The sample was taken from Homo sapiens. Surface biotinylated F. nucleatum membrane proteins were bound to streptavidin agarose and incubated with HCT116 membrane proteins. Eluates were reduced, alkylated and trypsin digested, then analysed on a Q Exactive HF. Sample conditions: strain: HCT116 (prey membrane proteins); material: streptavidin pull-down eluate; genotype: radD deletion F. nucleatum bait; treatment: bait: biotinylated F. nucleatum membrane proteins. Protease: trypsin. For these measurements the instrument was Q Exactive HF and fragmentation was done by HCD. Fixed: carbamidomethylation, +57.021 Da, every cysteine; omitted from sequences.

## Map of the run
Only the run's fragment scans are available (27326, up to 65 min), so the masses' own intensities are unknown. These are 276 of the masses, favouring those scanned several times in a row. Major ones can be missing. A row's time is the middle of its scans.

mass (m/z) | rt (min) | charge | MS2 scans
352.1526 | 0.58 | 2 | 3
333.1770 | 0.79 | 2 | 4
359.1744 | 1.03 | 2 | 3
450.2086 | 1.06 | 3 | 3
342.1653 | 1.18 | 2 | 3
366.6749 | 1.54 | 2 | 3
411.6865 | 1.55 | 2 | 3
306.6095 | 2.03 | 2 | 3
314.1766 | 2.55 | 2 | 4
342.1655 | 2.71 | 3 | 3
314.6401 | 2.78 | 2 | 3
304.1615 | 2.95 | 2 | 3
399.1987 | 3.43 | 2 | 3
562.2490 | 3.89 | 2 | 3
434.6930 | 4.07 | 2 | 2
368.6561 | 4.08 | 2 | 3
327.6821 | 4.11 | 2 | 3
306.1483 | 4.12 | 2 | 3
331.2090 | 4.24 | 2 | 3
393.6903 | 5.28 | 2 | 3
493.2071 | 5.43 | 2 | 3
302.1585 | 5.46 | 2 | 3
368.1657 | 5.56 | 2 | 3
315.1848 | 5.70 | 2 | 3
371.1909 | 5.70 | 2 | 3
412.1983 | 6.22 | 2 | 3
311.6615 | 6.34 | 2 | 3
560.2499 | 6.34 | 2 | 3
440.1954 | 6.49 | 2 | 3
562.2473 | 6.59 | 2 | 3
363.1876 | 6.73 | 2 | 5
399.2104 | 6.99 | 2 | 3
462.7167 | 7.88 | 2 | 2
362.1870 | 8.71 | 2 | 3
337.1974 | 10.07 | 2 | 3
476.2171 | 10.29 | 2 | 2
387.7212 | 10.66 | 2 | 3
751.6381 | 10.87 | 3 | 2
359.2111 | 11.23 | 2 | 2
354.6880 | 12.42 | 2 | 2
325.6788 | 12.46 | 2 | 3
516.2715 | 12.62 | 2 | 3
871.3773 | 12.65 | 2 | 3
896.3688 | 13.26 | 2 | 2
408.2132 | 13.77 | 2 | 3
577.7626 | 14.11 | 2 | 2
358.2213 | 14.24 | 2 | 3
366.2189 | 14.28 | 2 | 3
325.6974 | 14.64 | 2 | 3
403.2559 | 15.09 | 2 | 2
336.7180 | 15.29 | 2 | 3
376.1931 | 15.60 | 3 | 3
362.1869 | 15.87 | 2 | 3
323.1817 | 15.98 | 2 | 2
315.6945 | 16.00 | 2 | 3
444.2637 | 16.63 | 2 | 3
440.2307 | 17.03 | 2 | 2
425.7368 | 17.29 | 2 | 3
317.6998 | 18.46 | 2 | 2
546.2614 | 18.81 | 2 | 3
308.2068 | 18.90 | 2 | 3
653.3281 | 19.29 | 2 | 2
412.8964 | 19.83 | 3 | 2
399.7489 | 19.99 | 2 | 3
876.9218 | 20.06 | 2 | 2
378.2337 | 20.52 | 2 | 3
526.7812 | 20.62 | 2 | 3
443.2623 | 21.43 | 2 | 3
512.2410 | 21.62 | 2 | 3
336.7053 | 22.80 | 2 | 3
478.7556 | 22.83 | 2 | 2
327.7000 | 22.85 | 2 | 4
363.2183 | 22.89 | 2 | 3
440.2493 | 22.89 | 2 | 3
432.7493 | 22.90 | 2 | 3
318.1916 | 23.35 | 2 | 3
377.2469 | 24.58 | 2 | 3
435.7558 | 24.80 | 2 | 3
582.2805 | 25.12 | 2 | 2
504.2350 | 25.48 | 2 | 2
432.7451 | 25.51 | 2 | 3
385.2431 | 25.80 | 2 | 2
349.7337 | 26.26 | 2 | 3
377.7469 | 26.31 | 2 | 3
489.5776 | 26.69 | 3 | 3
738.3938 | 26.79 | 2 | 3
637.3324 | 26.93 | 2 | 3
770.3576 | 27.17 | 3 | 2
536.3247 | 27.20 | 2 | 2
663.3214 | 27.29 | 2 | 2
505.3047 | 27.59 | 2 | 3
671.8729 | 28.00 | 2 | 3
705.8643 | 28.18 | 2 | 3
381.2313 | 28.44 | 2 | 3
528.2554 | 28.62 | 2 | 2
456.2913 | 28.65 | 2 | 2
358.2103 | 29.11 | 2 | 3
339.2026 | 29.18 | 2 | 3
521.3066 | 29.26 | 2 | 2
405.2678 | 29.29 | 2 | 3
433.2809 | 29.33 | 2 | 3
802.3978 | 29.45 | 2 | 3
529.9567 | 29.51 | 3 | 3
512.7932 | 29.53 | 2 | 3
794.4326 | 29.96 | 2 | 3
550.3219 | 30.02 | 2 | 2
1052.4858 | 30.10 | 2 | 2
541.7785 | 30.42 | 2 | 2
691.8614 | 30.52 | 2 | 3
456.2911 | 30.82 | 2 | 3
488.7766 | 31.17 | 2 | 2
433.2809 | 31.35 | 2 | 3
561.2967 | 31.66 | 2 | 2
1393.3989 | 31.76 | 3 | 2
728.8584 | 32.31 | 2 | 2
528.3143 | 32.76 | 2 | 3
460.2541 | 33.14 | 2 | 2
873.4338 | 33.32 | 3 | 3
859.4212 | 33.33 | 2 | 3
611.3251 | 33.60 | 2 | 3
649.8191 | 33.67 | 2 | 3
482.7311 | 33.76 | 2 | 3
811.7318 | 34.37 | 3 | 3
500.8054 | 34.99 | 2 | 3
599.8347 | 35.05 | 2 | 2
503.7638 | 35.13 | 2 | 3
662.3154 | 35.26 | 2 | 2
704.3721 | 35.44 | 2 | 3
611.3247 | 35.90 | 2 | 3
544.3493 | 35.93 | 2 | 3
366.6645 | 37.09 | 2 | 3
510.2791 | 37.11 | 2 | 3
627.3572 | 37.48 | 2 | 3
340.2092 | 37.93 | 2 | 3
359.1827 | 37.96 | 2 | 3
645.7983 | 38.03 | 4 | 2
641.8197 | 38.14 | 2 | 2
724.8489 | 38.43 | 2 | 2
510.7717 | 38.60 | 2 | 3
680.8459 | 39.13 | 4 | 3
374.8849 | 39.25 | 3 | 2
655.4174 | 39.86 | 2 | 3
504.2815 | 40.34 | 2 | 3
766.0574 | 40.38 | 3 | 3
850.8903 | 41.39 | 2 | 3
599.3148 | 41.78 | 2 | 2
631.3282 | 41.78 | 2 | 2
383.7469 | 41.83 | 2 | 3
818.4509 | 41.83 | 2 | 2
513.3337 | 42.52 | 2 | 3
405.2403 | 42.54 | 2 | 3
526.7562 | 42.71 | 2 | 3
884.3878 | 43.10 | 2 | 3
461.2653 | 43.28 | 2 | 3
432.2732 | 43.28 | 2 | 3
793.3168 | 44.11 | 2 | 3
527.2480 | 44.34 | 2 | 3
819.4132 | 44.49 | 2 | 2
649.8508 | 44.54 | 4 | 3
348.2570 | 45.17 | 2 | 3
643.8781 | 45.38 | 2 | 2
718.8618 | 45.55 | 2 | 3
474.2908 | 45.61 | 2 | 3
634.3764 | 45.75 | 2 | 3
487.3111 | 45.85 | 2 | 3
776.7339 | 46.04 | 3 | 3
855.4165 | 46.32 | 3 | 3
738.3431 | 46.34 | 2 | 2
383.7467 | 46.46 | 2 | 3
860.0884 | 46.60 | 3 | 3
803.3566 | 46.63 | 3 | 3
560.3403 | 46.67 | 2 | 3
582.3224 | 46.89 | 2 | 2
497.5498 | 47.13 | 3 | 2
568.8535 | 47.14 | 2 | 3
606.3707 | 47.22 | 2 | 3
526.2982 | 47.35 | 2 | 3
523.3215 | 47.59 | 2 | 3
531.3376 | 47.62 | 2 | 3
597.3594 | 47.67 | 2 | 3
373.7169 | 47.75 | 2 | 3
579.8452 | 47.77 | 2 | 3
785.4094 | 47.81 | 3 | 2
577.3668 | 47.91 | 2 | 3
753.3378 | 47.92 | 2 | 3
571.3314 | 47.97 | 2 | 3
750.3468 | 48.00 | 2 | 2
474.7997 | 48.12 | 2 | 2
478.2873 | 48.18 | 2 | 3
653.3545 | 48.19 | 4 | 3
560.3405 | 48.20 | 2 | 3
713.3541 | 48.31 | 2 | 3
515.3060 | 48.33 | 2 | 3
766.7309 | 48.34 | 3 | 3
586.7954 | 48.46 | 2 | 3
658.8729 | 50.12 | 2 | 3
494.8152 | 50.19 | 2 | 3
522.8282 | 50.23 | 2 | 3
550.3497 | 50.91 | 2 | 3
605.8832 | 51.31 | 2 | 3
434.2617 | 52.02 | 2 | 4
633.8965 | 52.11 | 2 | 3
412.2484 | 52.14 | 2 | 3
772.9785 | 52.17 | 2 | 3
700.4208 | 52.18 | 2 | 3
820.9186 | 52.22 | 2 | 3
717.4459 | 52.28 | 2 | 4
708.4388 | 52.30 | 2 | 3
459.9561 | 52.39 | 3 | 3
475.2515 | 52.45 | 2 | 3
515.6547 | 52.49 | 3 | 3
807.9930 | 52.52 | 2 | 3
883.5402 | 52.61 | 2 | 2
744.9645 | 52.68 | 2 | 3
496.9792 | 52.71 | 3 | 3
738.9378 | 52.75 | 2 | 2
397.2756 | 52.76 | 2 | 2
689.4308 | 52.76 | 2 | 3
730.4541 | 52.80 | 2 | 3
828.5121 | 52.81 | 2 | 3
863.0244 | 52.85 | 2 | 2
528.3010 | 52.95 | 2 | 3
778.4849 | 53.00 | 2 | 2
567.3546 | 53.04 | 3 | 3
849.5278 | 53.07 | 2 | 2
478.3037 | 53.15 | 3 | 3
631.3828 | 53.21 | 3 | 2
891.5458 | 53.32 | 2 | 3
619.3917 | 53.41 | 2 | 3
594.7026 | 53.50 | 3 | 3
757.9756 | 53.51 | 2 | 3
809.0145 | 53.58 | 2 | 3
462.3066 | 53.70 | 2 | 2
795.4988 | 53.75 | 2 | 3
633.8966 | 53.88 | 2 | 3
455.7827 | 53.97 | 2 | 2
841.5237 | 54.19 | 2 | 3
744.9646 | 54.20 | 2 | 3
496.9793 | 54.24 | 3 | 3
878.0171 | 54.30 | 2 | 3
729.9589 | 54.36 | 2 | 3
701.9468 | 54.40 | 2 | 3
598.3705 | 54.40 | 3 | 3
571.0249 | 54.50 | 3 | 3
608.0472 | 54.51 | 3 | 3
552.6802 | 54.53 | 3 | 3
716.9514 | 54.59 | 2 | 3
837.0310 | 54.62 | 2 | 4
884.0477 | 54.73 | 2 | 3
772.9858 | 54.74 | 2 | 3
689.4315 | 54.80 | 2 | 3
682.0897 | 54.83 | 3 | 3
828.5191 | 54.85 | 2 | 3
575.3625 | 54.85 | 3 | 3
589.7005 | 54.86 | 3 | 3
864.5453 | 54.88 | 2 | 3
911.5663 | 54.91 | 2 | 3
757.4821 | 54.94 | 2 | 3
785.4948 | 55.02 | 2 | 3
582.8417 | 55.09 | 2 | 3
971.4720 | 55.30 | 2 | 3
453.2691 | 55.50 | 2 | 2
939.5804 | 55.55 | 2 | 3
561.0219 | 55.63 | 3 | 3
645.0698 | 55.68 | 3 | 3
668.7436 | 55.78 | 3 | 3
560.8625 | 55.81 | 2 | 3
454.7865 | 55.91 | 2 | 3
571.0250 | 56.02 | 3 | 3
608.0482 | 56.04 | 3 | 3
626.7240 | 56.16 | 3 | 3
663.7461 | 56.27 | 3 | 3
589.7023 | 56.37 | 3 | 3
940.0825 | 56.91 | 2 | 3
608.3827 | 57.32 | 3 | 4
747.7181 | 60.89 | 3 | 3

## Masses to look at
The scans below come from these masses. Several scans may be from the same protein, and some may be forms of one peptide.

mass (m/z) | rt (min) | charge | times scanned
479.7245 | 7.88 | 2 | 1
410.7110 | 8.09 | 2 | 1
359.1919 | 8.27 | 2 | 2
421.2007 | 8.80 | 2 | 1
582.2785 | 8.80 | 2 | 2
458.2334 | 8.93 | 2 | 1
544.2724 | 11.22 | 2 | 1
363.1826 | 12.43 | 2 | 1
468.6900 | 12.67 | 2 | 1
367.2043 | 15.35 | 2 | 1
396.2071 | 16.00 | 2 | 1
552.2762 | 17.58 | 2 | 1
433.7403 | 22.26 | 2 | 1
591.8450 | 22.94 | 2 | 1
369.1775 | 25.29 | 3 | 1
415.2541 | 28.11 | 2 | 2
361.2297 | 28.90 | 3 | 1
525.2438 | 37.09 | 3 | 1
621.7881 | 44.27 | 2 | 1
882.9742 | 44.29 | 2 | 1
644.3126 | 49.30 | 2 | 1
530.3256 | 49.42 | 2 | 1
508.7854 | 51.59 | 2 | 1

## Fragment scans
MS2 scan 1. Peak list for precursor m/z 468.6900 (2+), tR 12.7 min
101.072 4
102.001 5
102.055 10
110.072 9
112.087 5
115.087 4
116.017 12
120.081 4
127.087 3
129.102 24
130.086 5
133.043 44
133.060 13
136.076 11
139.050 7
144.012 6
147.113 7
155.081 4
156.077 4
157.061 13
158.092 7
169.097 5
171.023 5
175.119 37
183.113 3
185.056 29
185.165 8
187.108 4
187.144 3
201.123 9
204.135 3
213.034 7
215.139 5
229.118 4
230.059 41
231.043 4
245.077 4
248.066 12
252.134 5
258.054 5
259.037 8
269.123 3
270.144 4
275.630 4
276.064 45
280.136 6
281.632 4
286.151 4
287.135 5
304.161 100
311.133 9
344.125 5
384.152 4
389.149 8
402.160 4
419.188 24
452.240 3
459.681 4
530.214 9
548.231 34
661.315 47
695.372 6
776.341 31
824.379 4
Call: CDLEDER (0.99)
From: Ras-related protein Rap-1A (RAP1A, P62834) (or a close relative)
Annotated peaks:
101.072 4 ?
102.001 5 ?
102.055 10 immonium E
110.072 9 ?
112.087 5 immonium R-NH3
115.087 4 ?
116.017 12 ?
120.081 4 ?
127.087 3 ?
129.102 24 ?
130.086 5 ?
133.043 44 a1+
133.060 13 ?
136.076 11 ?
139.050 7 ?
144.012 6 ?
147.113 7 ?
155.081 4 ?
156.077 4 ?
157.061 13 ?
158.092 7 y1-NH3+
169.097 5 ?
171.023 5 ?
175.119 37 y1+
183.113 3 ?
185.056 29 ?
185.165 8 ?
187.108 4 ?
187.144 3 ?
201.123 9 internal-DL-CO
204.135 3 ?
213.034 7 ?
215.139 5 ?
229.118 4 internal-DL
230.059 41 ?
231.043 4 ?
245.077 4 internal-ED
248.066 12 ?
252.134 5 ?
258.054 5 b2-H2O+
259.037 8 ?
269.123 3 ?
270.144 4 ?
275.630 4 ?
276.064 45 b2+
280.136 6 ?
281.632 4 ?
286.151 4 y2-H2O+
287.135 5 y2-NH3+
304.161 100 y2+
311.133 9 ?
344.125 5 ?
384.152 4 ?
389.149 8 b3+
402.160 4 y3-NH3+
419.188 24 y3+
452.240 3 ?
459.681 4 prec-H2O++
530.214 9 ?
548.231 34 y4+
661.315 47 y5+
695.372 6 ?
776.341 31 y6+
824.379 4 ?

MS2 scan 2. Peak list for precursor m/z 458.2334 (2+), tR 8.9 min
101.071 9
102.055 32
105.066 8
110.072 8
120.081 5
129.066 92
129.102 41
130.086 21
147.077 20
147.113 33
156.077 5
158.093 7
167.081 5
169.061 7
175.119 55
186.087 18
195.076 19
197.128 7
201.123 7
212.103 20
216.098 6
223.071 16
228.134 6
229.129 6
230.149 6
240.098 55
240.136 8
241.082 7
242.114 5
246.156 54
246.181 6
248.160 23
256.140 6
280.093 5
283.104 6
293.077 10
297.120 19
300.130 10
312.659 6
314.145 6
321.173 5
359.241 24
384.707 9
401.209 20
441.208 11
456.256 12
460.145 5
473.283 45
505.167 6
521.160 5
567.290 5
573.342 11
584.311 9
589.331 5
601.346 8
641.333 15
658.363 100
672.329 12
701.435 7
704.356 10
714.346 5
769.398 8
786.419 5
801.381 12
Call: EQGQNLAR (0.90)
From: Ras-related protein Rap-1A (RAP1A, P62834) (or a close relative)
Annotated peaks:
101.071 9 immonium Q
102.055 32 a1+
105.066 8 ?
110.072 8 ?
120.081 5 ?
129.066 92 ?
129.102 41 ?
130.086 21 ?
147.077 20 ?
147.113 33 ?
156.077 5 ?
158.093 7 y1-NH3+
167.081 5 ?
169.061 7 ?
175.119 55 y1+
186.087 18 internal-QG
195.076 19 ?
197.128 7 ?
201.123 7 ?
212.103 20 ?
216.098 6 ?
223.071 16 ?
228.134 6 internal-NL
229.129 6 y2-NH3+
230.149 6 ?
240.098 55 b2-H2O+
240.136 8 ?
241.082 7 b2-NH3+
242.114 5 ?
246.156 54 y2+
246.181 6 ?
248.160 23 ?
256.140 6 ?
280.093 5 ?
283.104 6 ?
293.077 10 ?
297.120 19 b3-H2O+
300.130 10 internal-GQN
312.659 6 ?
314.145 6 internal-QGQ
321.173 5 y6-NH3++
359.241 24 y3+
384.707 9 ?
401.209 20 ?
441.208 11 ?
456.256 12 y4-NH3+
460.145 5 ?
473.283 45 y4+
505.167 6 ?
521.160 5 ?
567.290 5 ?
573.342 11 ?
584.311 9 y5-NH3+
589.331 5 ?
601.346 8 y5+
641.333 15 y6-NH3+
658.363 100 y6+
672.329 12 ?
701.435 7 ?
704.356 10 ?
714.346 5 ?
769.398 8 y7-NH3+
786.419 5 y7+
801.381 12 ?

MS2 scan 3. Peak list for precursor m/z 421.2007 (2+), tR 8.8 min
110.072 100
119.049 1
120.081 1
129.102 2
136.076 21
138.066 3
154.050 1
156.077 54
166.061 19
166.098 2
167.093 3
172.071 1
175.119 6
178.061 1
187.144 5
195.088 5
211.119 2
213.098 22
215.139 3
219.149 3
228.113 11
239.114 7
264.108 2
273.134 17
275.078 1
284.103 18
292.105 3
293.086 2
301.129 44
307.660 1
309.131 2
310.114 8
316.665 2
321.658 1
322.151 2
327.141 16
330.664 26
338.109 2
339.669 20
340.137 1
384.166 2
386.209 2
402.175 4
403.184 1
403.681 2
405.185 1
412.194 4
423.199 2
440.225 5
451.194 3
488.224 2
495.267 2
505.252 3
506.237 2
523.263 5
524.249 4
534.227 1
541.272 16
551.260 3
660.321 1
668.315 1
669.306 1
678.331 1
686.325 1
Call: YHTINGH (0.99)
From: Heterogeneous nuclear ribonucleoproteins A2/B1 (HNRNPA2B1, P22626) (or a close relative)
Annotated peaks:
110.072 100 immonium H
119.049 1 ?
120.081 1 ?
129.102 2 ?
136.076 21 immonium Y
138.066 3 y1-H2O+
154.050 1 ?
156.077 54 y1+
166.061 19 ?
166.098 2 ?
167.093 3 ?
172.071 1 internal-NG
175.119 6 ?
178.061 1 ?
187.144 5 internal-TI-CO
195.088 5 y2-H2O+
211.119 2 internal-HT-CO
213.098 22 y2+
215.139 3 internal-TI
219.149 3 ?
228.113 11 ?
239.114 7 internal-HT
264.108 2 ?
273.134 17 a2+
275.078 1 ?
284.103 18 ?
292.105 3 ?
293.086 2 ?
301.129 44 b2+
307.660 1 ?
309.131 2 y3-H2O+
310.114 8 y3-NH3+
316.665 2 ?
321.658 1 ?
322.151 2 ?
327.141 16 y3+
330.664 26 y6-H2O++
338.109 2 ?
339.669 20 y6++
340.137 1 ?
384.166 2 b3-H2O+
386.209 2 ?
402.175 4 b3+
403.184 1 ?
403.681 2 ?
405.185 1 ?
412.194 4 prec-H2O++
423.199 2 y4-NH3+
440.225 5 y4+
451.194 3 ?
488.224 2 ?
495.267 2 ?
505.252 3 ?
506.237 2 ?
523.263 5 y5-H2O+
524.249 4 y5-NH3+
534.227 1 ?
541.272 16 y5+
551.260 3 ?
660.321 1 y6-H2O+
668.315 1 b6-H2O+
669.306 1 ?
678.331 1 y6+
686.325 1 b6+

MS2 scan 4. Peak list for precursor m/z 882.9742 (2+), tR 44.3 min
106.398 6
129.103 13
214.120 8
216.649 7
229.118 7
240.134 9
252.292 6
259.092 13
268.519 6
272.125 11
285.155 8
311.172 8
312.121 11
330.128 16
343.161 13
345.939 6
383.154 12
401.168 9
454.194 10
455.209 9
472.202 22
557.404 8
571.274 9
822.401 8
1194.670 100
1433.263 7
Call: EEAAAVPAAAPDDLALLK (0.90)
From: Protein LYRIC (MTDH, Q86UE4)
Annotated peaks:
106.398 6 ?
129.103 13 y1-H2O+
214.120 8 internal-AAA
216.649 7 ?
229.118 7 internal-DL
240.134 9 internal-PAA
252.292 6 ?
259.092 13 b2+
268.519 6 ?
272.125 11 internal-EAA
285.155 8 ?
311.172 8 internal-PAAA
312.121 11 b3-H2O+
330.128 16 b3+
343.161 13 internal-EAAA
345.939 6 ?
383.154 12 b4-H2O+
401.168 9 b4+
454.194 10 b5-H2O+
455.209 9 ?
472.202 22 b5+
557.404 8 y5+
571.274 9 b6+
822.401 8 ?
1194.670 100 y12+
1433.263 7 ?

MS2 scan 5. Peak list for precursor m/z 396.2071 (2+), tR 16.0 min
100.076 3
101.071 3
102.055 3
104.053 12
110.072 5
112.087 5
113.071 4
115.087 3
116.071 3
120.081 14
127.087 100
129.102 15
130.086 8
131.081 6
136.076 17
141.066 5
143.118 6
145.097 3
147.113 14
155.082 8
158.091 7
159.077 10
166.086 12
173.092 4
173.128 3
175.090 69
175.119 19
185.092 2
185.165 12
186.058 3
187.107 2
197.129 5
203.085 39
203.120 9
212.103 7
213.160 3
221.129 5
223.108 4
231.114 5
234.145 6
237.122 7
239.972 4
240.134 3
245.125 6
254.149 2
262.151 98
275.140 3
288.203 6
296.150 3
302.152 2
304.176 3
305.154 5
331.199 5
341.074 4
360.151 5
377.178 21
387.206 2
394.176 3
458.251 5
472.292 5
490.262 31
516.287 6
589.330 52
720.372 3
Call: AMVIDSR (0.99)
From: Sorting and assembly machinery component 50 homolog (SAMM50, Q9Y512)
Annotated peaks:
100.076 3 ?
101.071 3 ?
102.055 3 ?
104.053 12 immonium M
110.072 5 ?
112.087 5 immonium R-NH3
113.071 4 ?
115.087 3 ?
116.071 3 ?
120.081 14 ?
127.087 100 ?
129.102 15 ?
130.086 8 ?
131.081 6 ?
136.076 17 ?
141.066 5 ?
143.118 6 ?
145.097 3 ?
147.113 14 ?
155.082 8 ?
158.091 7 y1-NH3+
159.077 10 ?
166.086 12 ?
173.092 4 ?
173.128 3 ?
175.090 69 a2+
175.119 19 y1+
185.092 2 ?
185.165 12 internal-VI-CO
186.058 3 ?
187.107 2 ?
197.129 5 ?
203.085 39 b2+
203.120 9 internal-MV-CO
212.103 7 ?
213.160 3 internal-VI
221.129 5 ?
223.108 4 ?
231.114 5 internal-MV
234.145 6 ?
237.122 7 y4-NH3++
239.972 4 ?
240.134 3 ?
245.125 6 y2-NH3+
254.149 2 ?
262.151 98 y2+
275.140 3 ?
288.203 6 ?
296.150 3 ?
302.152 2 b3+
304.176 3 ?
305.154 5 ?
331.199 5 ?
341.074 4 ?
360.151 5 y3-NH3+
377.178 21 y3+
387.206 2 prec-H2O++
394.176 3 ?
458.251 5 ?
472.292 5 ?
490.262 31 y4+
516.287 6 ?
589.330 52 y5+
720.372 3 y6+

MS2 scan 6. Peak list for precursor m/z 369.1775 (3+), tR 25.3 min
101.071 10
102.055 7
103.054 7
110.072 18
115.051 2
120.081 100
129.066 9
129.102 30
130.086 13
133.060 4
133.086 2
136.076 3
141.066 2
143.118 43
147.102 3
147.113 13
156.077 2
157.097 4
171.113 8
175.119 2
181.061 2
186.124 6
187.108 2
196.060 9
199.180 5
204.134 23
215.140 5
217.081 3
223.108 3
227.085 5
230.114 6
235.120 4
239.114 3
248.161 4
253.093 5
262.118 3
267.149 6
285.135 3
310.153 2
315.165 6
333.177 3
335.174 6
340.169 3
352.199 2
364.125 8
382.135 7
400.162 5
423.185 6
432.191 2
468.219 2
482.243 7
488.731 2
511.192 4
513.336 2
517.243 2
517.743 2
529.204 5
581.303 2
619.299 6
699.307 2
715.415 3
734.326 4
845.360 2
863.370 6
Call: unidentified
Several fragments fit a peptide of similar m/z: AGLEDHFMGK, 3+, precursor 368.84. Ions: b2+ = 129.066; y1+ = 147.113; y2+ = 204.134; y3+ = 335.174; y4+ = 482.243; y5+ = 619.299; y6+ = 734.326; y7+ = 863.370

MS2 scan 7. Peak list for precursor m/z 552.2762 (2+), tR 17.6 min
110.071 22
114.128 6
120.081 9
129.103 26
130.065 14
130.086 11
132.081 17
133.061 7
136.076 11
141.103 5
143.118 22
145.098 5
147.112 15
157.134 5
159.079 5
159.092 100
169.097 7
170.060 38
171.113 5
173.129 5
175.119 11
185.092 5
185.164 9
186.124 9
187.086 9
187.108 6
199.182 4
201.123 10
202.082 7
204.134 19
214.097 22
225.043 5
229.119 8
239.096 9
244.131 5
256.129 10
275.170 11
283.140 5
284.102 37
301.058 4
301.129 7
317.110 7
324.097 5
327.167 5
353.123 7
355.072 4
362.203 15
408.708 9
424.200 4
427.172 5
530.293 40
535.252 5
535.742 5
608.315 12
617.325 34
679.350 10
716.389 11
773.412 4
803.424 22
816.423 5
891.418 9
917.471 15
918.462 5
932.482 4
Call: WNSVSPASAGK (0.99)
From: Protein LYRIC (MTDH, Q86UE4)
Annotated peaks:
110.071 22 ?
114.128 6 ?
120.081 9 ?
129.103 26 y1-H2O+
130.065 14 ?
130.086 11 y1-NH3+
132.081 17 ?
133.061 7 ?
136.076 11 ?
141.103 5 internal-PA-CO
143.118 22 ?
145.098 5 ?
147.112 15 y1+
157.134 5 ?
159.079 5 ?
159.092 100 immonium W
169.097 7 internal-PA
170.060 38 ?
171.113 5 ?
173.129 5 ?
175.119 11 ?
185.092 5 internal-SP
185.164 9 ?
186.124 9 y2-H2O+
187.086 9 ?
187.108 6 y2-NH3+
199.182 4 ?
201.123 10 ?
202.082 7 internal-NS
204.134 19 y2+
214.097 22 ?
225.043 5 ?
229.119 8 ?
239.096 9 ?
244.131 5 ?
256.129 10 internal-SPA
275.170 11 y3+
283.140 5 ?
284.102 37 b2-NH3+
301.058 4 ?
301.129 7 b2+
317.110 7 ?
324.097 5 ?
327.167 5 internal-PASA
353.123 7 ?
355.072 4 ?
362.203 15 y4+
408.708 9 ?
424.200 4 ?
427.172 5 ?
530.293 40 y6+
535.252 5 ?
535.742 5 ?
608.315 12 ?
617.325 34 y7+
679.350 10 ?
716.389 11 y8+
773.412 4 ?
803.424 22 y9+
816.423 5 ?
891.418 9 ?
917.471 15 y10+
918.462 5 ?
932.482 4 ?

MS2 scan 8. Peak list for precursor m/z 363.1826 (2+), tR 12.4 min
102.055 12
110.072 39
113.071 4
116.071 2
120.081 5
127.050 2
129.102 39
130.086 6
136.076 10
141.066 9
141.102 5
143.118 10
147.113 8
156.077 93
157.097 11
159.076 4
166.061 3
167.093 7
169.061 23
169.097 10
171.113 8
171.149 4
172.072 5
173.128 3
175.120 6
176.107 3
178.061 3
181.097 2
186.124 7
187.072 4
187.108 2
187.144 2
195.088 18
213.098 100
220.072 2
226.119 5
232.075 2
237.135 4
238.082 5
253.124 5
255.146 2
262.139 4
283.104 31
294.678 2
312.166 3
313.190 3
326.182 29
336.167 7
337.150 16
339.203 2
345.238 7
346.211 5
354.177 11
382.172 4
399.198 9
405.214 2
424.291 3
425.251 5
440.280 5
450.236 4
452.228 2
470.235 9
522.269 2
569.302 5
Call: EGNVLGH (0.98)
From: Sideroflexin-4 (SFXN4, Q6P4A7)
Annotated peaks:
102.055 12 a1+
110.072 39 immonium H
113.071 4 ?
116.071 2 ?
120.081 5 ?
127.050 2 ?
129.102 39 ?
130.086 6 ?
136.076 10 ?
141.066 9 ?
141.102 5 ?
143.118 10 internal-LG-CO
147.113 8 ?
156.077 93 y1+
157.097 11 ?
159.076 4 a2+
166.061 3 ?
167.093 7 ?
169.061 23 b2-H2O+
169.097 10 ?
171.113 8 internal-LG
171.149 4 ?
172.072 5 internal-GN
173.128 3 ?
175.120 6 ?
176.107 3 ?
178.061 3 ?
181.097 2 ?
186.124 7 ?
187.072 4 b2+
187.108 2 ?
187.144 2 ?
195.088 18 y2-H2O+
213.098 100 y2+
220.072 2 ?
226.119 5 ?
232.075 2 ?
237.135 4 ?
238.082 5 ?
253.124 5 ?
255.146 2 ?
262.139 4 ?
283.104 31 b3-H2O+
294.678 2 ?
312.166 3 ?
313.190 3 ?
326.182 29 y3+
336.167 7 ?
337.150 16 ?
339.203 2 ?
345.238 7 ?
346.211 5 ?
354.177 11 prec-H2O++
382.172 4 b4-H2O+
399.198 9 ?
405.214 2 ?
424.291 3 ?
425.251 5 y4+
440.280 5 ?
450.236 4 ?
452.228 2 ?
470.235 9 ?
522.269 2 y5-NH3+
569.302 5 ?

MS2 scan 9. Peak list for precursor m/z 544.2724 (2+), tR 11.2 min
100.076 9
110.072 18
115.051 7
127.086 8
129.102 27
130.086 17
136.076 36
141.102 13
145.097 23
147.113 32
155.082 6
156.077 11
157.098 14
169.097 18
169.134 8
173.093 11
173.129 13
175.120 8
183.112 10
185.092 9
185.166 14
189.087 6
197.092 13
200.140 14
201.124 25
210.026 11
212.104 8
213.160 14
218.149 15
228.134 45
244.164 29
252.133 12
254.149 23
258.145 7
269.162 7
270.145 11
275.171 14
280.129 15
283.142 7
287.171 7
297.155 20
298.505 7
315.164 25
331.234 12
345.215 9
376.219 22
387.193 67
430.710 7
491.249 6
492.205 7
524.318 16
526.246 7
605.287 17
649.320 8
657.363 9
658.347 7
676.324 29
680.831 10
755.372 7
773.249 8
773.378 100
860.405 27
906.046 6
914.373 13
Call: GGLSPANDTGAK (0.99)
From: Glycylpeptide N-tetradecanoyltransferase 1 (NMT1, P30419)
Annotated peaks:
100.076 9 ?
110.072 18 ?
115.051 7 b2+
127.086 8 ?
129.102 27 y1-H2O+
130.086 17 y1-NH3+
136.076 36 ?
141.102 13 internal-PA-CO
145.097 23 ?
147.113 32 y1+
155.082 6 ?
156.077 11 ?
157.098 14 internal-SP-CO
169.097 18 internal-PA
169.134 8 ?
173.093 11 ?
173.129 13 ?
175.120 8 ?
183.112 10 ?
185.092 9 internal-SP
185.166 14 ?
189.087 6 ?
197.092 13 ?
200.140 14 a3+
201.124 25 y2-NH3+
210.026 11 ?
212.104 8 ?
213.160 14 ?
218.149 15 y2+
228.134 45 b3+
244.164 29 ?
252.133 12 ?
254.149 23 ?
258.145 7 y3-NH3+
269.162 7 ?
270.145 11 ?
275.171 14 y3+
280.129 15 ?
283.142 7 internal-PAN
287.171 7 a4+
297.155 20 b4-H2O+
298.505 7 ?
315.164 25 b4+
331.234 12 ?
345.215 9 ?
376.219 22 y4+
387.193 67 y8++
430.710 7 y9++
491.249 6 y5+
492.205 7 ?
524.318 16 ?
526.246 7 ?
605.287 17 y6+
649.320 8 ?
657.363 9 ?
658.347 7 ?
676.324 29 y7+
680.831 10 ?
755.372 7 y8-H2O+
773.249 8 ?
773.378 100 y8+
860.405 27 y9+
906.046 6 ?
914.373 13 ?

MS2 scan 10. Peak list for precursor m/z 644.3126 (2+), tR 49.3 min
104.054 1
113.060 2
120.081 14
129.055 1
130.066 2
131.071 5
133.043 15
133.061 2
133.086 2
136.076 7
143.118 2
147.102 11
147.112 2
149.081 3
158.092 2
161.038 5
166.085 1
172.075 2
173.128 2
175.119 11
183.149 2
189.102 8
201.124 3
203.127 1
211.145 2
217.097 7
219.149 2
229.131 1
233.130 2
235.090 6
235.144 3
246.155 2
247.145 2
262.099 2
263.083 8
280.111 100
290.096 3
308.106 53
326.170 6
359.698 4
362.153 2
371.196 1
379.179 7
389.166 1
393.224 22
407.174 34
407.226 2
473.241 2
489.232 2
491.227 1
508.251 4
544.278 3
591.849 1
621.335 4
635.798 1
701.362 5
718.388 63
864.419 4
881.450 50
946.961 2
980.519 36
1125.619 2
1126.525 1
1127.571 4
Call: CFVYPLDFAR (0.99)
From: ADP/ATP translocase 2 (SLC25A5, P05141) (or a close relative)
Annotated peaks:
104.054 1 ?
113.060 2 ?
120.081 14 immonium F
129.055 1 ?
130.066 2 ?
131.071 5 ?
133.043 15 a1+
133.061 2 ?
133.086 2 ?
136.076 7 immonium Y
143.118 2 ?
147.102 11 ?
147.112 2 ?
149.081 3 ?
158.092 2 y1-NH3+
161.038 5 ?
166.085 1 ?
172.075 2 ?
173.128 2 ?
175.119 11 y1+
183.149 2 internal-PL-CO
189.102 8 ?
201.124 3 ?
203.127 1 ?
211.145 2 internal-PL
217.097 7 ?
219.149 2 internal-FV-CO
229.131 1 y2-NH3+
233.130 2 ?
235.090 6 ?
235.144 3 ?
246.155 2 y2+
247.145 2 internal-FV
262.099 2 ?
263.083 8 ?
280.111 100 a2+
290.096 3 b2-H2O+
308.106 53 b2+
326.170 6 internal-PLD
359.698 4 y6++
362.153 2 ?
371.196 1 ?
379.179 7 a3+
389.166 1 b3-H2O+
393.224 22 y3+
407.174 34 b3+
407.226 2 ?
473.241 2 internal-PLDF
489.232 2 internal-YPLD
491.227 1 y4-NH3+
508.251 4 y4+
544.278 3 internal-PLDFA
591.849 1 ?
621.335 4 y5+
635.798 1 prec-NH3++
701.362 5 y6-NH3+
718.388 63 y6+
864.419 4 y7-NH3+
881.450 50 y7+
946.961 2 ?
980.519 36 y8+
1125.619 2 ?
1126.525 1 ?
1127.571 4 ?

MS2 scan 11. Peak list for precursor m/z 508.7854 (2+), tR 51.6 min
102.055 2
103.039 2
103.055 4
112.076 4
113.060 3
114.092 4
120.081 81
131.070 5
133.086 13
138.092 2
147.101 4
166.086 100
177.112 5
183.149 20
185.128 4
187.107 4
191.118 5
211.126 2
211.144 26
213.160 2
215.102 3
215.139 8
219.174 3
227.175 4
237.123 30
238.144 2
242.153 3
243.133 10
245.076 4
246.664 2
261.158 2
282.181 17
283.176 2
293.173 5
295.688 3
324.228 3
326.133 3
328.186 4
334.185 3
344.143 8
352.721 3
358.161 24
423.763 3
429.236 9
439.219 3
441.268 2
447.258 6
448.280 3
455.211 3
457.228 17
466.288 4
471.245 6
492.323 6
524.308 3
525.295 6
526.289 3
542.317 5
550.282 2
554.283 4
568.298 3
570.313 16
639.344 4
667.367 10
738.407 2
Call: LEDVLPLAF (0.99)
From: Heterochromatin protein 1-binding protein 3 (HP1BP3, Q5SSJ5)
Annotated peaks:
102.055 2 immonium E
103.039 2 ?
103.055 4 ?
112.076 4 ?
113.060 3 ?
114.092 4 ?
120.081 81 immonium F
131.070 5 ?
133.086 13 ?
138.092 2 ?
147.101 4 ?
166.086 100 y1+
177.112 5 ?
183.149 20 internal-LP-CO
185.128 4 internal-LA
187.107 4 internal-DV-CO
191.118 5 ?
211.126 2 ?
211.144 26 internal-LP
213.160 2 internal-VL
215.102 3 internal-DV
215.139 8 a2+
219.174 3 ?
227.175 4 ?
237.123 30 y2+
238.144 2 ?
242.153 3 ?
243.133 10 b2+
245.076 4 internal-ED
246.664 2 ?
261.158 2 ?
282.181 17 internal-PLA
283.176 2 ?
293.173 5 ?
295.688 3 ?
324.228 3 internal-LPL
326.133 3 internal-EDV-H2O
328.186 4 internal-DVL
334.185 3 ?
344.143 8 internal-EDV
352.721 3 ?
358.161 24 b3+
423.763 3 ?
429.236 9 a4+
439.219 3 b4-H2O+
441.268 2 ?
447.258 6 y4+
448.280 3 ?
455.211 3 ?
457.228 17 b4+
466.288 4 ?
471.245 6 ?
492.323 6 ?
524.308 3 ?
525.295 6 ?
526.289 3 ?
542.317 5 a5+
550.282 2 ?
554.283 4 ?
568.298 3 ?
570.313 16 b5+
639.344 4 ?
667.367 10 b6+
738.407 2 ?

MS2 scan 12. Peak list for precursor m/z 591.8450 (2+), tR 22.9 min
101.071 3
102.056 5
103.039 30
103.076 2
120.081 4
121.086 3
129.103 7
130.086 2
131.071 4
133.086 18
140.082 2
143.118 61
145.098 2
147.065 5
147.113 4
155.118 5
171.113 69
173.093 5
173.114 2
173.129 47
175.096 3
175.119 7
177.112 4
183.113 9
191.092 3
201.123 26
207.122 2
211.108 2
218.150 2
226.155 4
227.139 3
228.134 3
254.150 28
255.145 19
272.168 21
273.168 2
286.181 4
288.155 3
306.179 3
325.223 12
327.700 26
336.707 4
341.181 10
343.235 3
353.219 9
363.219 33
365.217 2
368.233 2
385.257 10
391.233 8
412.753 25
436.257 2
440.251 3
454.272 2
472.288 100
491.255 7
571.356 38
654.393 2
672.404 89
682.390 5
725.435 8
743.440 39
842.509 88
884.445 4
Call: none found

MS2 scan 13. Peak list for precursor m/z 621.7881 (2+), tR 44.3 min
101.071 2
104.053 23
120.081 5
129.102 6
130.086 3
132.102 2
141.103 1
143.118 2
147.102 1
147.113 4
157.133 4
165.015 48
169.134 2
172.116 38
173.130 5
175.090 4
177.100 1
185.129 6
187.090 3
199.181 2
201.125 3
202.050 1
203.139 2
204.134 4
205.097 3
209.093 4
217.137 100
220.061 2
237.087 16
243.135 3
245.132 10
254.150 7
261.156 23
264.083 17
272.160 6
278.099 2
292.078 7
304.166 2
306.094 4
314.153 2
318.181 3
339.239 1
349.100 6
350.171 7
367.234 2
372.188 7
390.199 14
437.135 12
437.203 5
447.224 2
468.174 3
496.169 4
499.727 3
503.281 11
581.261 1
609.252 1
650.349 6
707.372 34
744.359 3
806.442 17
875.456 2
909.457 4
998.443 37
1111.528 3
Call: none found

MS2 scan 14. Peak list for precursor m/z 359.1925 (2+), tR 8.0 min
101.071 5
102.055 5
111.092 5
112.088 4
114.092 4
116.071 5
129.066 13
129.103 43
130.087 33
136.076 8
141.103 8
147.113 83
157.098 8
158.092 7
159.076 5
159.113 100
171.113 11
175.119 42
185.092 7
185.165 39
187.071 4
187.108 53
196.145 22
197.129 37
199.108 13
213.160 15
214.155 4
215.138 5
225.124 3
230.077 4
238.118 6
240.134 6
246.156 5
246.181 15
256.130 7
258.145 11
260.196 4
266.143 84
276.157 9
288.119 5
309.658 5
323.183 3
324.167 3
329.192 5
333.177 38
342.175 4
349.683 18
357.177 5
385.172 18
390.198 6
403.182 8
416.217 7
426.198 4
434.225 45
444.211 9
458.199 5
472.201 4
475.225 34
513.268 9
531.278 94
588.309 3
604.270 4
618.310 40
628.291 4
Call: VSPTGEK (0.99)
From: NADH dehydrogenase [ubiquinone] iron-sulfur protein 6, mitochondrial (NDUFS6, O75380)
Annotated peaks:
101.071 5 ?
102.055 5 immonium E
111.092 5 ?
112.088 4 ?
114.092 4 ?
116.071 5 ?
129.066 13 ?
129.103 43 y1-H2O+
130.087 33 y1-NH3+
136.076 8 ?
141.103 8 ?
147.113 83 y1+
157.098 8 internal-SP-CO
158.092 7 ?
159.076 5 internal-TG
159.113 100 a2+
171.113 11 internal-PT-CO
175.119 42 ?
185.092 7 internal-SP
185.165 39 ?
187.071 4 internal-GE
187.108 53 b2+
196.145 22 ?
197.129 37 ?
199.108 13 internal-PT
213.160 15 ?
214.155 4 ?
215.138 5 ?
225.124 3 ?
230.077 4 ?
238.118 6 internal-PTG-H2O
240.134 6 ?
246.156 5 ?
246.181 15 ?
256.130 7 internal-PTG
258.145 11 y2-H2O+
260.196 4 ?
266.143 84 y5++
276.157 9 y2+
288.119 5 internal-TGE
309.658 5 y6++
323.183 3 ?
324.167 3 ?
329.192 5 ?
333.177 38 y3+
342.175 4 ?
349.683 18 ?
357.177 5 ?
385.172 18 internal-PTGE
390.198 6 ?
403.182 8 ?
416.217 7 y4-H2O+
426.198 4 ?
434.225 45 y4+
444.211 9 ?
458.199 5 ?
472.201 4 ?
475.225 34 ?
513.268 9 y5-H2O+
531.278 94 y5+
588.309 3 ?
604.270 4 ?
618.310 40 y6+
628.291 4 ?

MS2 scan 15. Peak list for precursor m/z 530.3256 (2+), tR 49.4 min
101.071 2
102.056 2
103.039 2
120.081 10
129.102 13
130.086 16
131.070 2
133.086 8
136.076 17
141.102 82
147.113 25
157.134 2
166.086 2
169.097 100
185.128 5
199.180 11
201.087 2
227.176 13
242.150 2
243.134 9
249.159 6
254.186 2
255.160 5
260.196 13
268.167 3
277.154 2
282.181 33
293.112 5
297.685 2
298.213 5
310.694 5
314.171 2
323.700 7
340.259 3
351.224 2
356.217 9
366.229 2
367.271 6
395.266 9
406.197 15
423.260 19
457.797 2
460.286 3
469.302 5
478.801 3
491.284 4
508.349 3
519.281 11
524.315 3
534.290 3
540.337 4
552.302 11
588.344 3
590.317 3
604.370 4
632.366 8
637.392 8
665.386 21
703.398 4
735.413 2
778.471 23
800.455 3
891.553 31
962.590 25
Call: PALLLEYIK (0.90)
Annotated peaks:
101.071 2 ?
102.056 2 immonium E
103.039 2 ?
120.081 10 ?
129.102 13 y1-H2O+
130.086 16 y1-NH3+
131.070 2 ?
133.086 8 ?
136.076 17 immonium Y
141.102 82 a2+
147.113 25 y1+
157.134 2 internal-AL-CO
166.086 2 ?
169.097 100 b2+
185.128 5 internal-AL
199.180 11 internal-LL-CO
201.087 2 ?
227.176 13 internal-LL
242.150 2 ?
243.134 9 internal-LE
249.159 6 internal-YI-CO
254.186 2 a3+
255.160 5 ?
260.196 13 y2+
268.167 3 ?
277.154 2 internal-YI
282.181 33 b3+
293.112 5 internal-EY
297.685 2 ?
298.213 5 internal-ALL
310.694 5 ?
314.171 2 ?
323.700 7 ?
340.259 3 internal-LLL
351.224 2 ?
356.217 9 internal-LLE
366.229 2 ?
367.271 6 a4+
395.266 9 b4+
406.197 15 internal-LEY
423.260 19 y3+
457.797 2 ?
460.286 3 ?
469.302 5 internal-LLLE
478.801 3 ?
491.284 4 ?
508.349 3 b5+
519.281 11 internal-LLEY
524.315 3 ?
534.290 3 y4-H2O+
540.337 4 ?
552.302 11 y4+
588.344 3 ?
590.317 3 ?
604.370 4 ?
632.366 8 ?
637.392 8 b6+
665.386 21 y5+
703.398 4 ?
735.413 2 ?
778.471 23 y6+
800.455 3 b7+
891.553 31 y7+
962.590 25 y8+

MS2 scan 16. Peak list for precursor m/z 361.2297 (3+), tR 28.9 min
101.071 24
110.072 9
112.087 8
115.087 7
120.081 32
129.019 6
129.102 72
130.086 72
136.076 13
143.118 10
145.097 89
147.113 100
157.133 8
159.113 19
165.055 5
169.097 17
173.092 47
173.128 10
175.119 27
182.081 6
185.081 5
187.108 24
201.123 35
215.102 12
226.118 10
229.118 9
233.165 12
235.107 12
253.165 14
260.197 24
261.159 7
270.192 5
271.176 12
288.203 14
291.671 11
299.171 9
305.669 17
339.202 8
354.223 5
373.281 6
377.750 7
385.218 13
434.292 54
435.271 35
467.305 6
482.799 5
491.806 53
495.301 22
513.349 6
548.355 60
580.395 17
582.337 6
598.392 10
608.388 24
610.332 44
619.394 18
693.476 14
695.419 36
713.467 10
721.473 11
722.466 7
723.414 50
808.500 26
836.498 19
Call: VDIRPQLLK (0.98)
From: Heterochromatin protein 1-binding protein 3 (HP1BP3, Q5SSJ5)
Annotated peaks:
101.071 24 immonium Q
110.072 9 ?
112.087 8 immonium R-NH3
115.087 7 ?
120.081 32 ?
129.019 6 ?
129.102 72 y1-H2O+
130.086 72 y1-NH3+
136.076 13 ?
143.118 10 ?
145.097 89 ?
147.113 100 y1+
157.133 8 ?
159.113 19 ?
165.055 5 ?
169.097 17 ?
173.092 47 ?
173.128 10 ?
175.119 27 ?
182.081 6 ?
185.081 5 ?
187.108 24 a2+
201.123 35 ?
215.102 12 b2+
226.118 10 ?
229.118 9 ?
233.165 12 ?
235.107 12 ?
253.165 14 ?
260.197 24 y2+
261.159 7 ?
270.192 5 ?
271.176 12 ?
288.203 14 ?
291.671 11 ?
299.171 9 ?
305.669 17 ?
339.202 8 internal-PQL
354.223 5 ?
373.281 6 y3+
377.750 7 y6++
385.218 13 internal-DIR
434.292 54 y7++
435.271 35 ?
467.305 6 ?
482.799 5 y8-H2O++
491.806 53 y8++
495.301 22 internal-IRPQ
513.349 6 ?
548.355 60 ?
580.395 17 ?
582.337 6 ?
598.392 10 y5+
608.388 24 ?
610.332 44 ?
619.394 18 ?
693.476 14 ?
695.419 36 ?
713.467 10 ?
721.473 11 ?
722.466 7 ?
723.414 50 ?
808.500 26 ?
836.498 19 ?

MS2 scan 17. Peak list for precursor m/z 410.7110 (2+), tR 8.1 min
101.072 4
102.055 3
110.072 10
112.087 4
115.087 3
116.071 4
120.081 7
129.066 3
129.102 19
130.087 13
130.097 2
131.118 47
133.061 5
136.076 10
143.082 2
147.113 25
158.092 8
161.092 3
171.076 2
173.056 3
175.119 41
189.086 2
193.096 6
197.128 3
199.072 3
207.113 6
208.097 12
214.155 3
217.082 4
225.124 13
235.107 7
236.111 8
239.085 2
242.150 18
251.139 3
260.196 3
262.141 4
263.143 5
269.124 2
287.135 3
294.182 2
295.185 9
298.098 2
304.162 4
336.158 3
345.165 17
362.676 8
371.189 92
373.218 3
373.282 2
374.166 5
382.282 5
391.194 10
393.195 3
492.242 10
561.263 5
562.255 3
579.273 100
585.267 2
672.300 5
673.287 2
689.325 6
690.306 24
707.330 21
Call: LQSTSER (0.99)
From: ATP-dependent zinc metalloprotease YME1L1 (YME1L1, Q96TA2)
Annotated peaks:
101.072 4 immonium Q
102.055 3 immonium E
110.072 10 ?
112.087 4 immonium R-NH3
115.087 3 ?
116.071 4 ?
120.081 7 ?
129.066 3 ?
129.102 19 ?
130.087 13 ?
130.097 2 ?
131.118 47 ?
133.061 5 ?
136.076 10 ?
143.082 2 ?
147.113 25 ?
158.092 8 y1-NH3+
161.092 3 internal-ST-CO
171.076 2 internal-ST-H2O
173.056 3 ?
175.119 41 y1+
189.086 2 internal-ST
193.096 6 ?
197.128 3 ?
199.072 3 internal-SE-H2O
207.113 6 ?
208.097 12 ?
214.155 3 a2+
217.082 4 internal-SE
225.124 13 b2-NH3+
235.107 7 ?
236.111 8 ?
239.085 2 ?
242.150 18 b2+
251.139 3 ?
260.196 3 ?
262.141 4 ?
263.143 5 ?
269.124 2 ?
287.135 3 y2-NH3+
294.182 2 ?
295.185 9 ?
298.098 2 ?
304.162 4 y2+
336.158 3 ?
345.165 17 y6-H2O++
362.676 8 ?
371.189 92 ?
373.218 3 ?
373.282 2 ?
374.166 5 y3-NH3+
382.282 5 ?
391.194 10 y3+
393.195 3 ?
492.242 10 y4+
561.263 5 y5-H2O+
562.255 3 ?
579.273 100 y5+
585.267 2 ?
672.300 5 ?
673.287 2 ?
689.325 6 y6-H2O+
690.306 24 y6-NH3+
707.330 21 y6+

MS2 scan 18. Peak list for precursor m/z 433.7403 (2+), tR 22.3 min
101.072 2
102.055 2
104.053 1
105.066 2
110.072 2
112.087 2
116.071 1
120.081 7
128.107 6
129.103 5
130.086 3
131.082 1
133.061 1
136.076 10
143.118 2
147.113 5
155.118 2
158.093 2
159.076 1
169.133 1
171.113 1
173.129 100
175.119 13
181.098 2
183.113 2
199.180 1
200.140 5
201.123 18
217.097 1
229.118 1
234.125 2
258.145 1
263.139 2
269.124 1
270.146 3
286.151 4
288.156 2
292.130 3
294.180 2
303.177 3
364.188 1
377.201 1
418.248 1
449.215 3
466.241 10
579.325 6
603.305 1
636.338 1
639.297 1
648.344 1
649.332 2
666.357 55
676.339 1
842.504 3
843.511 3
Call: SISLYQR (0.80)
From: Protein FAM210A (FAM210A, Q96ND0), if the peptide is right
Annotated peaks:
101.072 2 immonium Q
102.055 2 ?
104.053 1 ?
105.066 2 ?
110.072 2 ?
112.087 2 immonium R-NH3
116.071 1 ?
120.081 7 ?
128.107 6 ?
129.103 5 ?
130.086 3 ?
131.082 1 ?
133.061 1 ?
136.076 10 immonium Y
143.118 2 ?
147.113 5 ?
155.118 2 ?
158.093 2 y1-NH3+
159.076 1 ?
169.133 1 ?
171.113 1 ?
173.129 100 a2+
175.119 13 y1+
181.098 2 ?
183.113 2 b2-H2O+
199.180 1 ?
200.140 5 ?
201.123 18 b2+
217.097 1 ?
229.118 1 ?
234.125 2 ?
258.145 1 ?
263.139 2 ?
269.124 1 ?
270.146 3 b3-H2O+
286.151 4 y2-NH3+
288.156 2 b3+
292.130 3 internal-YQ
294.180 2 ?
303.177 3 y2+
364.188 1 internal-SLY
377.201 1 ?
418.248 1 ?
449.215 3 y3-NH3+
466.241 10 y3+
579.325 6 y4+
603.305 1 ?
636.338 1 ?
639.297 1 ?
648.344 1 y5-H2O+
649.332 2 y5-NH3+
666.357 55 y5+
676.339 1 ?
842.504 3 ?
843.511 3 ?

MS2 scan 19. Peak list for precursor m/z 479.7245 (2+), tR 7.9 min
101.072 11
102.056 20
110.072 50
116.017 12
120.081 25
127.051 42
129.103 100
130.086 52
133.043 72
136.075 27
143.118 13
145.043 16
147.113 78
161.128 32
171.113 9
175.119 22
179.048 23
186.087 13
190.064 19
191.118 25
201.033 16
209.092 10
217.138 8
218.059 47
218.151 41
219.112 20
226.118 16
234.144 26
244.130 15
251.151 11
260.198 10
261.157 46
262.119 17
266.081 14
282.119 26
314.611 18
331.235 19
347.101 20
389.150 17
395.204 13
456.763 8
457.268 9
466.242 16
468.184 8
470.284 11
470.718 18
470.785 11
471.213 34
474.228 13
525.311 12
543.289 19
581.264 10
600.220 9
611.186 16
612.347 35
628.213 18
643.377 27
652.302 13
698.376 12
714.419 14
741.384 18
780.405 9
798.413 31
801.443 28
Call: CGESGHLAK (0.99)
From: CCHC-type zinc finger nucleic acid binding protein (CNBP, P62633)
Annotated peaks:
101.072 11 ?
102.056 20 immonium E
110.072 50 immonium H
116.017 12 ?
120.081 25 ?
127.051 42 ?
129.103 100 y1-H2O+
130.086 52 y1-NH3+
133.043 72 a1+
136.075 27 ?
143.118 13 ?
145.043 16 ?
147.113 78 y1+
161.128 32 ?
171.113 9 ?
175.119 22 ?
179.048 23 ?
186.087 13 ?
190.064 19 a2+
191.118 25 ?
201.033 16 ?
209.092 10 ?
217.138 8 ?
218.059 47 b2+
218.151 41 y2+
219.112 20 ?
226.118 16 ?
234.144 26 ?
244.130 15 ?
251.151 11 internal-HL
260.198 10 ?
261.157 46 ?
262.119 17 ?
266.081 14 ?
282.119 26 internal-SGH
314.611 18 b6++
331.235 19 y3+
347.101 20 b3+
389.150 17 ?
395.204 13 internal-SGHL
456.763 8 ?
457.268 9 ?
466.242 16 ?
468.184 8 ?
470.284 11 ?
470.718 18 prec-H2O++
470.785 11 ?
471.213 34 prec-NH3++
474.228 13 ?
525.311 12 y5+
543.289 19 ?
581.264 10 ?
600.220 9 a6+
611.186 16 ?
612.347 35 y6+
628.213 18 b6+
643.377 27 ?
652.302 13 ?
698.376 12 ?
714.419 14 ?
741.384 18 y7+
780.405 9 y8-H2O+
798.413 31 y8+
801.443 28 ?

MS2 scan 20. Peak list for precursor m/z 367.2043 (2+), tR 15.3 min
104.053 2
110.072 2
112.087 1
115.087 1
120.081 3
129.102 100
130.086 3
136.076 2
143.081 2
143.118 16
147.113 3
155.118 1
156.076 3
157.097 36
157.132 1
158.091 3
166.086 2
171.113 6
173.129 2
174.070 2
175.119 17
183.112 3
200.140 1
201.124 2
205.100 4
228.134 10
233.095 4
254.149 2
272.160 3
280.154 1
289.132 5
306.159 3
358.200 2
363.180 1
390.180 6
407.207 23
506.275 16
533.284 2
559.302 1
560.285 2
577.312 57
Call: SIAVGMR (0.75)
From: Isoform 2 of Solute carrier family 35 member F3 (SLC35F3, Q8IY50-2), if the peptide is right
Annotated peaks:
104.053 2 immonium M
110.072 2 ?
112.087 1 immonium R-NH3
115.087 1 ?
120.081 3 ?
129.102 100 ?
130.086 3 ?
136.076 2 ?
143.081 2 ?
143.118 16 ?
147.113 3 ?
155.118 1 ?
156.076 3 ?
157.097 36 ?
157.132 1 ?
158.091 3 y1-NH3+
166.086 2 ?
171.113 6 ?
173.129 2 a2+
174.070 2 ?
175.119 17 y1+
183.112 3 b2-H2O+
200.140 1 ?
201.124 2 b2+
205.100 4 ?
228.134 10 ?
233.095 4 ?
254.149 2 b3-H2O+
272.160 3 b3+
280.154 1 ?
289.132 5 y2-NH3+
306.159 3 y2+
358.200 2 prec-H2O++
363.180 1 y3+
390.180 6 ?
407.207 23 ?
506.275 16 ?
533.284 2 y5+
559.302 1 ?
560.285 2 ?
577.312 57 ?

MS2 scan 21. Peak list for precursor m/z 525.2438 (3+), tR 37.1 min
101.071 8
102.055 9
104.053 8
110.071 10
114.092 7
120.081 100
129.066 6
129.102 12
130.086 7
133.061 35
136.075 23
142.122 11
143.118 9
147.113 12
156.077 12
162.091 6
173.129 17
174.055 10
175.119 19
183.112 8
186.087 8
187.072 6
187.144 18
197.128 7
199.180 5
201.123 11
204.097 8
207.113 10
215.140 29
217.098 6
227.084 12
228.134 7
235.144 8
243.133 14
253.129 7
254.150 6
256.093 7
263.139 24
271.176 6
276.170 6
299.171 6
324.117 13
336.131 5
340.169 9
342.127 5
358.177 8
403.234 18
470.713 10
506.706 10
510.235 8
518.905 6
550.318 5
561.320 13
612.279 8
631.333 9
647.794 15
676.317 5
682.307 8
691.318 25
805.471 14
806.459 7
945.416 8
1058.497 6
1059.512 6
Call: no confident match

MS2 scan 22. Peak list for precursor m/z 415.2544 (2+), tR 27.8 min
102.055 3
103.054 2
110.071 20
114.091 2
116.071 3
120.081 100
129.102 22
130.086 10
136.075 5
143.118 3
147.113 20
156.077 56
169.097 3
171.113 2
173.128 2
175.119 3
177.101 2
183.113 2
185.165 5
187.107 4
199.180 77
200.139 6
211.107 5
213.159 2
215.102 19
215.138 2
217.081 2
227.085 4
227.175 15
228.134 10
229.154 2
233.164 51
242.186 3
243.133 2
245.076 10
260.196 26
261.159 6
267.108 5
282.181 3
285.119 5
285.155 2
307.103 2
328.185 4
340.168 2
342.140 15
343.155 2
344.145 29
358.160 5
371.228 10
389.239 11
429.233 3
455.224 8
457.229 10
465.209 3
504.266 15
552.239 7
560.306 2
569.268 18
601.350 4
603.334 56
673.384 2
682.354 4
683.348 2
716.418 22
Call: IIVDELK (0.98)
From: Small ribosomal subunit protein RACK1 (RACK1, P63244)
Annotated peaks:
102.055 3 immonium E
103.054 2 ?
110.071 20 ?
114.091 2 ?
116.071 3 ?
120.081 100 ?
129.102 22 y1-H2O+
130.086 10 y1-NH3+
136.075 5 ?
143.118 3 ?
147.113 20 y1+
156.077 56 ?
169.097 3 ?
171.113 2 ?
173.128 2 ?
175.119 3 ?
177.101 2 ?
183.113 2 ?
185.165 5 ?
187.107 4 ?
199.180 77 a2+
200.139 6 ?
211.107 5 ?
213.159 2 ?
215.102 19 ?
215.138 2 ?
217.081 2 ?
227.085 4 ?
227.175 15 b2+
228.134 10 ?
229.154 2 ?
233.164 51 ?
242.186 3 y2-H2O+
243.133 2 ?
245.076 10 ?
260.196 26 y2+
261.159 6 ?
267.108 5 ?
282.181 3 ?
285.119 5 ?
285.155 2 ?
307.103 2 ?
328.185 4 internal-IVD
340.168 2 ?
342.140 15 ?
343.155 2 ?
344.145 29 internal-VDE
358.160 5 internal-DEL
371.228 10 y3-H2O+
389.239 11 y3+
429.233 3 ?
455.224 8 ?
457.229 10 internal-IVDE
465.209 3 ?
504.266 15 y4+
552.239 7 ?
560.306 2 ?
569.268 18 ?
601.350 4 ?
603.334 56 y5+
673.384 2 ?
682.354 4 ?
683.348 2 ?
716.418 22 y6+

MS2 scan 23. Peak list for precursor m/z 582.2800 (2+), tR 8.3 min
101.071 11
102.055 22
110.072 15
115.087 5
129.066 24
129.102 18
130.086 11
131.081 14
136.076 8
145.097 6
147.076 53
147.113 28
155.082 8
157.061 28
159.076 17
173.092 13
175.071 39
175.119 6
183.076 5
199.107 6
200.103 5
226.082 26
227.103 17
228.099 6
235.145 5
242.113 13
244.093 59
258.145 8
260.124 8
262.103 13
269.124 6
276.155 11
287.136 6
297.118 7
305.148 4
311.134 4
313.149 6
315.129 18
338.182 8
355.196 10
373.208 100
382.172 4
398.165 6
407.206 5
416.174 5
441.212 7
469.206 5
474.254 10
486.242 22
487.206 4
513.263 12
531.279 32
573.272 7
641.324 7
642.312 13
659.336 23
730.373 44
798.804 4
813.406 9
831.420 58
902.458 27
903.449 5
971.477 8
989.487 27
Call: SSSATAQGTPEK (0.99)
From: Protein FAM210A (FAM210A, Q96ND0)
Annotated peaks:
101.071 11 immonium Q
102.055 22 immonium E
110.072 15 ?
115.087 5 ?
129.066 24 ?
129.102 18 y1-H2O+
130.086 11 y1-NH3+
131.081 14 internal-SA-CO
136.076 8 ?
145.097 6 internal-AT-CO
147.076 53 a2+
147.113 28 y1+
155.082 8 internal-AT-H2O
157.061 28 b2-H2O+
159.076 17 internal-SA
173.092 13 internal-AT
175.071 39 b2+
175.119 6 ?
183.076 5 ?
199.107 6 internal-TP
200.103 5 internal-AQ
226.082 26 ?
227.103 17 internal-PE
228.099 6 ?
235.145 5 ?
242.113 13 internal-SAT-H2O
244.093 59 b3-H2O+
258.145 8 y2-H2O+
260.124 8 internal-SAT
262.103 13 b3+
269.124 6 internal-QGT-H2O
276.155 11 y2+
287.136 6 internal-QGT
297.118 7 ?
305.148 4 ?
311.134 4 ?
313.149 6 ?
315.129 18 b4-H2O+
338.182 8 ?
355.196 10 y3-H2O+
373.208 100 y3+
382.172 4 ?
398.165 6 ?
407.206 5 y8-H2O++
416.174 5 b5-H2O+
441.212 7 ?
469.206 5 ?
474.254 10 y4+
486.242 22 y10-H2O++
487.206 4 ?
513.263 12 y5-H2O+
531.279 32 y5+
573.272 7 prec-H2O++
641.324 7 y6-H2O+
642.312 13 y6-NH3+
659.336 23 y6+
730.373 44 y7+
798.804 4 ?
813.406 9 y8-H2O+
831.420 58 y8+
902.458 27 y9+
903.449 5 ?
971.477 8 y10-H2O+
989.487 27 y10+

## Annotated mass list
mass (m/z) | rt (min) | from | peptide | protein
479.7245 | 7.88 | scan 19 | CGESGHLAK | CNBP
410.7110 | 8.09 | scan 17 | LQSTSER | YME1L1
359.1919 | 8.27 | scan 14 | VSPTGEK | NDUFS6
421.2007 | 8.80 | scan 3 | YHTINGH | HNRNPA2B1 (or a close relative)
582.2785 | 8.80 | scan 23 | SSSATAQGTPEK | FAM210A
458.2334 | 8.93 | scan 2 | EQGQNLAR | RAP1A (or a close relative)
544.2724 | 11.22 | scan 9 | GGLSPANDTGAK | NMT1
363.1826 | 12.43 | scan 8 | EGNVLGH | SFXN4
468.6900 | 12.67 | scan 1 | CDLEDER | RAP1A (or a close relative)
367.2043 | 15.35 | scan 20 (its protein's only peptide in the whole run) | SIAVGMR (uncertain) | SLC35F3, if the peptide is right (rests on one peptide)
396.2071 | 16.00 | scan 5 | AMVIDSR | SAMM50
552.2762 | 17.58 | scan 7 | WNSVSPASAGK | MTDH
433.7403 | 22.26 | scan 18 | SISLYQR (uncertain) | FAM210A, if the peptide is right
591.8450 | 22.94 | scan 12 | not assigned | -
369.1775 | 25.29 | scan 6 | not assigned | -
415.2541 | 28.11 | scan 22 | IIVDELK | RACK1
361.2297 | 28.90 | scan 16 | VDIRPQLLK | HP1BP3
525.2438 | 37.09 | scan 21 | not assigned | -
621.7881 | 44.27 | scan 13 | not assigned | -
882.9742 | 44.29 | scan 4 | EEAAAVPAAAPDDLALLK | MTDH
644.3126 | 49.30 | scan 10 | CFVYPLDFAR | SLC25A5 (or a close relative)
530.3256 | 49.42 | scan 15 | PALLLEYIK | -
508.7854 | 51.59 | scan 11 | LEDVLPLAF | HP1BP3

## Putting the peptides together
- Scans 1 and 2: 2 peptides of Ras-related protein Rap-1A (RAP1A, P62834). These scans cover residues 118-124 and 129-136 of its 184 residues. Each could also come from a close relative.
- Scans 4 and 7: 2 peptides of Protein LYRIC (MTDH, Q86UE4). These scans cover residues 90-107 and 304-314 of its 582 residues.
- Scans 11 and 16: 2 peptides of Heterochromatin protein 1-binding protein 3 (HP1BP3, Q5SSJ5). These scans cover residues 259-267 and 294-302 of its 553 residues.